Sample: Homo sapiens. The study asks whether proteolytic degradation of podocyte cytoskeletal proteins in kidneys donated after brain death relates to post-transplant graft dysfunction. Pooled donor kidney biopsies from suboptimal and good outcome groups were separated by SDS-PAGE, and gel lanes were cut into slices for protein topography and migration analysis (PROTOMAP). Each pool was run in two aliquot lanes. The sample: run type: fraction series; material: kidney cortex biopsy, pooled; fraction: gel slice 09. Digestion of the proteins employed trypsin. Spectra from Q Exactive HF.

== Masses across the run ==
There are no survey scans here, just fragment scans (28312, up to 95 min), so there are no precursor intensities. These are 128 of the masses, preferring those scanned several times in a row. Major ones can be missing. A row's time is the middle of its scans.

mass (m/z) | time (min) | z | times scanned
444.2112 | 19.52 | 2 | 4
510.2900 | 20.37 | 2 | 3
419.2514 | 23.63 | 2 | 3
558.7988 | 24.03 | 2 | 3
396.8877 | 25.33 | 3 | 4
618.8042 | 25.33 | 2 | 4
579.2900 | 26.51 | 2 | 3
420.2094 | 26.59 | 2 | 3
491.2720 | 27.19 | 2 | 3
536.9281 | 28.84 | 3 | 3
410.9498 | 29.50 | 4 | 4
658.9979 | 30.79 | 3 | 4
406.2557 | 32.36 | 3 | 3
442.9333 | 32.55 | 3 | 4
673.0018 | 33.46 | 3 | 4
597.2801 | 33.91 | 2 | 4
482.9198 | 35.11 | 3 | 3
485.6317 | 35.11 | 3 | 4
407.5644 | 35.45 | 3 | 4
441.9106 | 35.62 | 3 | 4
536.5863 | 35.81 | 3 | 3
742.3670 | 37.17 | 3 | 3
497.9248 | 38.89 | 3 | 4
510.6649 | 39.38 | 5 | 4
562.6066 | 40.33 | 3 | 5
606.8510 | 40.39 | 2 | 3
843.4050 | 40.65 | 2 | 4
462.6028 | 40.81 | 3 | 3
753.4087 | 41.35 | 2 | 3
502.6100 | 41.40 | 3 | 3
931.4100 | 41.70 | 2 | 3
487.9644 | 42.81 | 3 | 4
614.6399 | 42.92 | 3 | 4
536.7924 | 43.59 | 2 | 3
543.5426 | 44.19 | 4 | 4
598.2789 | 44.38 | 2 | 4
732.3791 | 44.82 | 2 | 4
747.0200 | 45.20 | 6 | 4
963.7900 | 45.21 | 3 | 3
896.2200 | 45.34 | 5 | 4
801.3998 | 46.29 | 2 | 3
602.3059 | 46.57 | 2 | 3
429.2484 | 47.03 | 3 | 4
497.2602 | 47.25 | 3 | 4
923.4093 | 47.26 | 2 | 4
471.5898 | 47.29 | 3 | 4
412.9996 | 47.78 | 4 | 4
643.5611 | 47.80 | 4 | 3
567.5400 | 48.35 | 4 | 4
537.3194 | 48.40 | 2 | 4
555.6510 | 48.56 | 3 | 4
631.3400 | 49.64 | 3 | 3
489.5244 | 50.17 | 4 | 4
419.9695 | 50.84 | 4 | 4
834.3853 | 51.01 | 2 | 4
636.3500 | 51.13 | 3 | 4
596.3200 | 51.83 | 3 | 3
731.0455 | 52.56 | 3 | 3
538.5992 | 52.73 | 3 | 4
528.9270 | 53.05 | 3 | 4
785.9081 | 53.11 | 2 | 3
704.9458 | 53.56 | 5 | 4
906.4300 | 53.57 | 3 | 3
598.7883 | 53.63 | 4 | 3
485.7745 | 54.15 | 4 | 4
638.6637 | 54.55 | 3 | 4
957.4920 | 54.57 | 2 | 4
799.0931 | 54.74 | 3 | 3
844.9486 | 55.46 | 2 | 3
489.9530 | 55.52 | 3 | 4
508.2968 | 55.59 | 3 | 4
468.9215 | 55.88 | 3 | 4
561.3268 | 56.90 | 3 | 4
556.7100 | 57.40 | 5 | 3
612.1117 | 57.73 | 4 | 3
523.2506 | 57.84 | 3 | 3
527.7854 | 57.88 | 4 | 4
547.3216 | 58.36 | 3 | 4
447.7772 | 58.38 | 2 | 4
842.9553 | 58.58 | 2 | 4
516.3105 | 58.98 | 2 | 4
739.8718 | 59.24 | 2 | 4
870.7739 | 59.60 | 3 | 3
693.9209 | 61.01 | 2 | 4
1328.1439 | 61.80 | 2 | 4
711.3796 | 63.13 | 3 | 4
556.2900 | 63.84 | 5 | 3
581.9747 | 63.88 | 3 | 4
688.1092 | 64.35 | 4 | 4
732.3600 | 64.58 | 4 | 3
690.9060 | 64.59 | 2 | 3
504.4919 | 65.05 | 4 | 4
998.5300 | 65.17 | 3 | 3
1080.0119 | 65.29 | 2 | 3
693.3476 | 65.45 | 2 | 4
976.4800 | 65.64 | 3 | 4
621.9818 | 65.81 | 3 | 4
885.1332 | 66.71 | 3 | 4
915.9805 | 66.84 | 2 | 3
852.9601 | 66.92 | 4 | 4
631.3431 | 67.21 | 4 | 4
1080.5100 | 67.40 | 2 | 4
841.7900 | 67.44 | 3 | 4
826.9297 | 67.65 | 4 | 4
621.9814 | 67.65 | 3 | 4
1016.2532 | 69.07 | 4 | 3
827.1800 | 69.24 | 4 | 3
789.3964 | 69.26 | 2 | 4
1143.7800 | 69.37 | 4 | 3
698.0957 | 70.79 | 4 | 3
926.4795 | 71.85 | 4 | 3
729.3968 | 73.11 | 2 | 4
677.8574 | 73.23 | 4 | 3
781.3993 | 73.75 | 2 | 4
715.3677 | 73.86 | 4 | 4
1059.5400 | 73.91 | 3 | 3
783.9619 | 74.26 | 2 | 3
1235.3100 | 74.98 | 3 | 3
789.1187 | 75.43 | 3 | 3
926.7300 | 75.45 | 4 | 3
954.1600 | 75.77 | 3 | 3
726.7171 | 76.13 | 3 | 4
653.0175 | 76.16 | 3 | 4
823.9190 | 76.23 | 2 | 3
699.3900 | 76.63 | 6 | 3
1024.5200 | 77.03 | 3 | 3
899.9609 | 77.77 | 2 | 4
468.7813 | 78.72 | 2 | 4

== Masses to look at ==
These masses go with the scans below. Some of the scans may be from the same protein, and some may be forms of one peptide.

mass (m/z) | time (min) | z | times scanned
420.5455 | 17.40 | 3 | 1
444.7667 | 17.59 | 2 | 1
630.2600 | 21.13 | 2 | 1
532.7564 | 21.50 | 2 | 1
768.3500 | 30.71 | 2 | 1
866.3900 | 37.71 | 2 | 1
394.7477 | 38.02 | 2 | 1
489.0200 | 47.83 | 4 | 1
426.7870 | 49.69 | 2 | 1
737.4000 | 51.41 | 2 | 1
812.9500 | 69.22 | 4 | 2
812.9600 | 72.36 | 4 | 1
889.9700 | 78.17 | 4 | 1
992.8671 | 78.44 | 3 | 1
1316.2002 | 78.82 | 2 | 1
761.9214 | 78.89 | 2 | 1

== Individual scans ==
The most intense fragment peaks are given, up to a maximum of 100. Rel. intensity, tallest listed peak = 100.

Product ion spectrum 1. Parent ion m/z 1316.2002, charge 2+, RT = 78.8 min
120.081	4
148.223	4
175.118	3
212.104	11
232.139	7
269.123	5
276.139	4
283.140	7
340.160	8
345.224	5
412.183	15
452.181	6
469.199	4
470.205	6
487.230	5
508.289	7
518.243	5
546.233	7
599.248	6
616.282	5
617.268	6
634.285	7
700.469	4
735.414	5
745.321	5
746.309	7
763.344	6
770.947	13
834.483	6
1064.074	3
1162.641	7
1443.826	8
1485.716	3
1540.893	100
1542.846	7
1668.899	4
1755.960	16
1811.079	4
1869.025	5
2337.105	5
Suggested sequence: FFGPNAEISQPPALSQLVNLYLGR - 90%
From: Ribosome quality control complex subunit TCF25 (TCF25, Q9BQ70)
Fragment annotation: 1540.893 = y14; 1755.960 = y16; 412.183 = int PNAE; 770.947 = y14++; 212.104 = int PN; 340.160 = int GPNA; 1443.826 = y13; 232.139 = y2; 1162.641 = y10; 746.309 = b7-NH3; 546.233 = b5-NH3; 508.289 = y4; 283.140 = int PNA; 763.344 = b7; 617.268 = b6-NH3; 834.483 = y7; 1869.025 = y17; 269.123 = int GPN; 735.414 = y6; 745.321 = b7-H2O; 345.224 = y3; 616.282 = b6-H2O; 120.081 = immonium F; 175.118 = y1

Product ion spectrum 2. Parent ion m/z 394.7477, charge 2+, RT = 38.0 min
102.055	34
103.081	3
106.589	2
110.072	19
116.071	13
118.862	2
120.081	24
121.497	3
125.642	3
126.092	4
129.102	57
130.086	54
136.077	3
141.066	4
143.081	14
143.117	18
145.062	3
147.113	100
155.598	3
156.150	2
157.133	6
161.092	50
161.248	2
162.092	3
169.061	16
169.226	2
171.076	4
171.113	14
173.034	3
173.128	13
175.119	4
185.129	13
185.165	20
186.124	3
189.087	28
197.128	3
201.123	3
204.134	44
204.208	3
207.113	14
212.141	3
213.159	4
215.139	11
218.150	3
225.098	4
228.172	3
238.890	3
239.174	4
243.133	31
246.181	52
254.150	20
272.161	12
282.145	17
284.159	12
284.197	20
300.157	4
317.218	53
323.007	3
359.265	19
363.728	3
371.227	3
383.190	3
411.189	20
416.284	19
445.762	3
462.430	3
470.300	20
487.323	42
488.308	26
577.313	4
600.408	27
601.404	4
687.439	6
Suggested sequence: TSLAVLGK - 99%
From: Solute carrier family 22 member 6 (SLC22A6, Q4U2R8)
Fragment annotation: 147.113 = y1; 129.102 = y1-H2O; 130.086 = y1-NH3; 317.218 = y3; 161.092 = a2; 204.134 = y2; 487.323 = y5; 189.087 = b2; 600.408 = y6; 185.165 = int VL-CO; 470.300 = y5-NH3; 254.150 = int SLA-H2O; 284.197 = int LAV; 416.284 = y4; 143.117 = int AV-CO; 171.113 = int AV; 173.128 = int SL-CO; 185.129 = int LA; 284.159 = b3-H2O; 272.161 = int SLA; 687.439 = y7; 157.133 = int LA-CO; 171.076 = b2-H2O; 213.159 = int VL; 371.227 = int SLAV; 186.124 = y2-H2O; 201.123 = int SL

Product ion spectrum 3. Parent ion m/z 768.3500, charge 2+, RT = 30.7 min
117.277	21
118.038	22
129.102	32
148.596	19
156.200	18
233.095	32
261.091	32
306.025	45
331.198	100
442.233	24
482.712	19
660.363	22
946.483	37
Suggested sequence: MEEEAGQTSIEPSK - 90%
From: Protein zer-1 homolog (ZER1, Q7Z7L7)
Fragment annotation: 331.198 = y3; 946.483 = y9; 129.102 = y1-H2O; 261.091 = b2; 233.095 = a2; 442.233 = y4-H2O; 660.363 = y6

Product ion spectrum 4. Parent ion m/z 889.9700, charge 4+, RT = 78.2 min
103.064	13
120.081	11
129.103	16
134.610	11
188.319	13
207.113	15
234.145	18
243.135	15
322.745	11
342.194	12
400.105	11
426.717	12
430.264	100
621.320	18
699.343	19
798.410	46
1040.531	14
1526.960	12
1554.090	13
Suggested sequence: DRNVDVVLEDTC[Carbamidomethyl]TVGEIKQILENELQIPVSK isolated at M+3 - 55%; else something unlisted - 45%
From: FAS-associated factor 1 (FAF1, Q9UNN5), if the peptide is right
Fragment annotation: 430.264 = y4; 798.410 = b7; 699.343 = b6; 234.145 = y2; 129.103 = y1-H2O; 243.135 = int LE; 1040.531 = b9

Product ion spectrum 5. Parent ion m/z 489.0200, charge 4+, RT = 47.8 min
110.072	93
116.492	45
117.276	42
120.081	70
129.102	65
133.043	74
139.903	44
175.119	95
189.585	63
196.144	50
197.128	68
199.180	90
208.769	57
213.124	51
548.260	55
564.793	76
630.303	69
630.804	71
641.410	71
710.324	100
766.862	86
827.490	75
Suggested sequence: no confident match

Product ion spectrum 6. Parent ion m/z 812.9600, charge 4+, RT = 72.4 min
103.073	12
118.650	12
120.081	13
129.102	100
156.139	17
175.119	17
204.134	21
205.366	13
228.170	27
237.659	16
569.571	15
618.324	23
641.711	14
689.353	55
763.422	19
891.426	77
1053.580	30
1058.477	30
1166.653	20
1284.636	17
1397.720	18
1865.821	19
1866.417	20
Suggested sequence: KGIVNEQFLLQRLADGAIDLYAM[Oxidation]VVVLSR isolated at M+1 - 55%; else something unlisted - 45%
From: Very long-chain specific acyl-CoA dehydrogenase, mitochondrial (ACADVL, P49748), if the peptide is right
Fragment annotation: 1053.580 = y9; 1166.653 = y10; 175.119 = y1; 237.659 = y4++; 120.081 = immonium F

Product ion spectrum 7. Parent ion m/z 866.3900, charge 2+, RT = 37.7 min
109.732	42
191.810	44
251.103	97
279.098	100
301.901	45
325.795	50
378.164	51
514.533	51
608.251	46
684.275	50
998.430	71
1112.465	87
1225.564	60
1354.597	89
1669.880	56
Suggested sequence: DYVEINGEKYC[Carbamidomethyl]GER - 90%
From: Suppressor of tumorigenicity 14 protein (ST14, Q9Y5Y6)
Fragment annotation: 279.098 = b2; 251.103 = a2; 1354.597 = y11; 1112.465 = y9; 998.430 = y8; 1225.564 = y10; 378.164 = b3; 684.275 = y5

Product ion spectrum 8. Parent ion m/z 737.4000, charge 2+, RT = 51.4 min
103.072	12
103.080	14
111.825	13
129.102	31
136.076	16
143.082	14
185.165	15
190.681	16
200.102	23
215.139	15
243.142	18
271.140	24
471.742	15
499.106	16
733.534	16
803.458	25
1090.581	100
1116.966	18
Suggested sequence: AAGAISAELEATTLR - 90%
From: Exocyst complex component 3-like protein 4 (EXOC3L4, Q17RC7)
Fragment annotation: 1090.581 = y10; 803.458 = y7; 271.140 = b4; 200.102 = b3; 215.139 = int TL; 143.082 = b2

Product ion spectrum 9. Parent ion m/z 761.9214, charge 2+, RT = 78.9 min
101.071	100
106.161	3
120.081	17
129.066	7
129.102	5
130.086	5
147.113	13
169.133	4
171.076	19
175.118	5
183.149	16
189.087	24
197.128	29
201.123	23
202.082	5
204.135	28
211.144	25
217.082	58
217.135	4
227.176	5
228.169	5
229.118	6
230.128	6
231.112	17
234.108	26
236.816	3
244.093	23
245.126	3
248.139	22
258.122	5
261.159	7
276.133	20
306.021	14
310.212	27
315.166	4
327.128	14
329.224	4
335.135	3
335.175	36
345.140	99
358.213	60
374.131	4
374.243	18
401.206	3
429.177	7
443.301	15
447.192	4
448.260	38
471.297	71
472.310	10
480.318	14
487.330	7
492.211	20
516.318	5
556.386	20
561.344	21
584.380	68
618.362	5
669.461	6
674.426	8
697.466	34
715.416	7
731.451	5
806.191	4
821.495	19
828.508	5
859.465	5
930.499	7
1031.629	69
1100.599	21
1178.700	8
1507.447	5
Suggested sequence: TDQFPLFLIIMGK - 99%
From: FAS-associated factor 1 (FAF1, Q9UNN5)
Fragment annotation: 101.071 = immonium Q; 345.140 = b3; 471.297 = int PLFL; 1031.629 = y9; 584.380 = int PLFLI; 358.213 = int FPL; 217.082 = b2; 448.260 = y4; 335.175 = y3; 697.466 = int PLFLII; 204.135 = y2; 189.087 = a2; 561.344 = y5; 492.211 = b4; 821.495 = y7; 374.243 = int LFL; 120.081 = immonium F; 327.128 = b3-H2O; 147.113 = y1; 674.426 = y6; 1178.700 = y10; 487.330 = int LFLI; 516.318 = y9++; 130.086 = y1-NH3; 129.102 = y1-H2O

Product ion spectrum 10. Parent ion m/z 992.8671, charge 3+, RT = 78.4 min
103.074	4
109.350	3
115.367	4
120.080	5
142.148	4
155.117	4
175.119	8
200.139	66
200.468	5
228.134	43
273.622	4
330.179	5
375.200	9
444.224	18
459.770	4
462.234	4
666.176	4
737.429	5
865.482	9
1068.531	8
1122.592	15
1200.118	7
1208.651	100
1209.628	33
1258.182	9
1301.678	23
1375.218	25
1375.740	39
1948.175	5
Suggested sequence: NIFSVPEIVRETQDLIEQGALLQAHR - 90%
From: Exocyst complex component 3 (EXOC3, O60645)
Fragment annotation: 1208.651 = y21++; 200.139 = a2; 228.134 = b2; 1375.218 = y24++; 1301.678 = y23++; 444.224 = b4-H2O; 1122.592 = y10; 375.200 = b3; 1258.182 = y22++; 175.119 = y1; 1200.118 = y21-NH3++; 737.429 = y6; 120.080 = immonium F; 462.234 = b4

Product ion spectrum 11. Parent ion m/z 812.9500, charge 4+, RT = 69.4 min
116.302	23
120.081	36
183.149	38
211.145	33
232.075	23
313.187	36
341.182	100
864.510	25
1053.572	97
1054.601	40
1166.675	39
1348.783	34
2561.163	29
Suggested sequence: KGIVNEQFLLQRLADGAIDLYAM[Oxidation]VVVLSR isolated at M+1 - 30%; else KGIVN[Deamidated]EQFLLQRLADGAIDLYAM[Oxidation]VVVLSR - 20%; else KGIVNEQFLLQ[Deamidated]RLADGAIDLYAM[Oxidation]VVVLSR - 5%; else KGIVNEQ[Deamidated]FLLQRLADGAIDLYAM[Oxidation]VVVLSR - 5%; else something unlisted - 40%
From: Very long-chain specific acyl-CoA dehydrogenase, mitochondrial (ACADVL, P49748), if the peptide is right
Fragment annotation for the first candidate: 1053.572 = y9; 1166.675 = y10; 120.081 = immonium F

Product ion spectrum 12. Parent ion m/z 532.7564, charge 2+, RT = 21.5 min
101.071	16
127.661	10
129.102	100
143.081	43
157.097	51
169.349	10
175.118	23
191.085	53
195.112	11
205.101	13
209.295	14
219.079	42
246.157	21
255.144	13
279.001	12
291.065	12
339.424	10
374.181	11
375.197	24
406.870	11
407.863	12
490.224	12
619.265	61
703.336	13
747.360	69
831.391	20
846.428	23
Suggested sequence: SMVKEDEAR - 99%
From: ADP-ribosylation factor-binding protein GGA3 (GGA3, Q9NZ52)
Fragment annotation: 747.360 = y6; 619.265 = y5; 191.085 = a2; 219.079 = b2; 375.197 = y3; 175.118 = y1; 846.428 = y7; 246.157 = y2; 490.224 = y4; 374.181 = y6++

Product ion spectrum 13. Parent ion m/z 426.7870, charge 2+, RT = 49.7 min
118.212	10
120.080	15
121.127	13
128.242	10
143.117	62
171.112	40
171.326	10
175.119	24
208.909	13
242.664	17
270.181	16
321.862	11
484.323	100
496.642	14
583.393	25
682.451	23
Suggested sequence: GLVVPVIR - 99%
From: Dihydrolipoyllysine-residue succinyltransferase component of 2-oxoglutarate dehydrogenase complex, mitochondrial (DLST, P36957)
Fragment annotation: 484.323 = y4; 143.117 = a2; 171.112 = b2; 583.393 = y5; 175.119 = y1; 682.451 = y6; 242.664 = y4++; 270.181 = b3

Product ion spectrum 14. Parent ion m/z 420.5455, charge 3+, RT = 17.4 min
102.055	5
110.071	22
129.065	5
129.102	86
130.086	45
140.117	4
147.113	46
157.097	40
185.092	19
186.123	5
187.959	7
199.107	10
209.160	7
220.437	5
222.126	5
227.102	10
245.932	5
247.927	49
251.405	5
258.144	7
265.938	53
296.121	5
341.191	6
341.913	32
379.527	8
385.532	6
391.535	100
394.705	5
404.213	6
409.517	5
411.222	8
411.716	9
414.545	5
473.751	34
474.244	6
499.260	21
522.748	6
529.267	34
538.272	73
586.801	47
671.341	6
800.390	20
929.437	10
Suggested sequence: SPEERKEGAEK - 99%
From: Exocyst complex component 3 (EXOC3, O60645)
Fragment annotation: 391.535 = y10+++; 129.102 = y1-H2O; 538.272 = y9++; 586.801 = y10++; 147.113 = y1; 130.086 = y1-NH3; 157.097 = a2; 529.267 = y9-H2O++; 473.751 = y8++; 185.092 = b2; 227.102 = int PE; 199.107 = int PE-CO; 258.144 = y2-H2O; 404.213 = y4; 129.065 = int GA; 102.055 = immonium E; 296.121 = b3-H2O; 414.545 = p-H2O+++

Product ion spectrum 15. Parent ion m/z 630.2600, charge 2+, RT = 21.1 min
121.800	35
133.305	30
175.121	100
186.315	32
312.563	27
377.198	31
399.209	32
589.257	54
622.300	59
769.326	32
Suggested sequence: QTGM[Oxidation]GM[Oxidation]GSTMAR - 90%
From: Solute carrier family 22 member 6 (SLC22A6, Q4U2R8)
Fragment annotation: 175.121 = y1; 622.300 = y6; 769.326 = y7; 377.198 = y3

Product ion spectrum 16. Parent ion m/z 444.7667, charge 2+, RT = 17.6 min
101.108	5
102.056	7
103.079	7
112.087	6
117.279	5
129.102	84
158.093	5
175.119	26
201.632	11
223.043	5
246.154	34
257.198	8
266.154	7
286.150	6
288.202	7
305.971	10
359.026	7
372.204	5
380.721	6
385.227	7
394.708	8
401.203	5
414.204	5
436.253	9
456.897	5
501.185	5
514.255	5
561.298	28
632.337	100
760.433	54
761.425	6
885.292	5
Suggested sequence: KKASVEAR - 99%
From: Exocyst complex component 3 (EXOC3, O60645)
Fragment annotation: 632.337 = y6; 760.433 = y7; 246.154 = y2; 561.298 = y5; 175.119 = y1; 436.253 = p-NH3++; 257.198 = b2; 102.056 = immonium E; 380.721 = y7++; 112.087 = immonium R-NH3; 372.204 = y7-NH3++; 158.093 = y1-NH3; 101.108 = a1

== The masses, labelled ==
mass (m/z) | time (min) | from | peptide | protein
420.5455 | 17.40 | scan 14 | SPEERKEGAEK | EXOC3
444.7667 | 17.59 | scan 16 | KKASVEAR | EXOC3
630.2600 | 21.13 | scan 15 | QTGM[Oxidation]GM[Oxidation]GSTMAR | SLC22A6
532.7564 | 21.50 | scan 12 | SMVKEDEAR | GGA3
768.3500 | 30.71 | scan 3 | MEEEAGQTSIEPSK | ZER1
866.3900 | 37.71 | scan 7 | DYVEINGEKYC[Carbamidomethyl]GER | ST14
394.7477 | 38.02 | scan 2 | TSLAVLGK | SLC22A6
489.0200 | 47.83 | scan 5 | unknown | -
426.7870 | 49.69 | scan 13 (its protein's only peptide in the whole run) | GLVVPVIR | DLST (rests on one peptide)
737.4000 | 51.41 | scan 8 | AAGAISAELEATTLR | EXOC3L4
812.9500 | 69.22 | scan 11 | KGIVNEQFLLQRLADGAIDLYAM[Oxidation]VVVLSR isolated at M+1 (only a guess) | ACADVL, if the peptide is right
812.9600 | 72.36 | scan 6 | KGIVNEQFLLQRLADGAIDLYAM[Oxidation]VVVLSR isolated at M+1 (uncertain) | ACADVL, if the peptide is right
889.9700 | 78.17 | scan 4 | DRNVDVVLEDTC[Carbamidomethyl]TVGEIKQILENELQIPVSK isolated at M+3 (uncertain) | FAF1, if the peptide is right
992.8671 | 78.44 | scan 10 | NIFSVPEIVRETQDLIEQGALLQAHR | EXOC3
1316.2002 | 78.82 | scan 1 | FFGPNAEISQPPALSQLVNLYLGR | TCF25
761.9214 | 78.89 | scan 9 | TDQFPLFLIIMGK | FAF1

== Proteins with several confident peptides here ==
- Scans 2 and 15: 2 peptides of Solute carrier family 22 member 6 (SLC22A6, Q4U2R8). These scans cover residues 424-431 and 455-466 of its 563 residues.
- Scans 10, 14 and 16: 3 peptides of Exocyst complex component 3 (EXOC3, O60645). These scans cover residues 39-46, 118-143 and 619-629 of its 745 residues.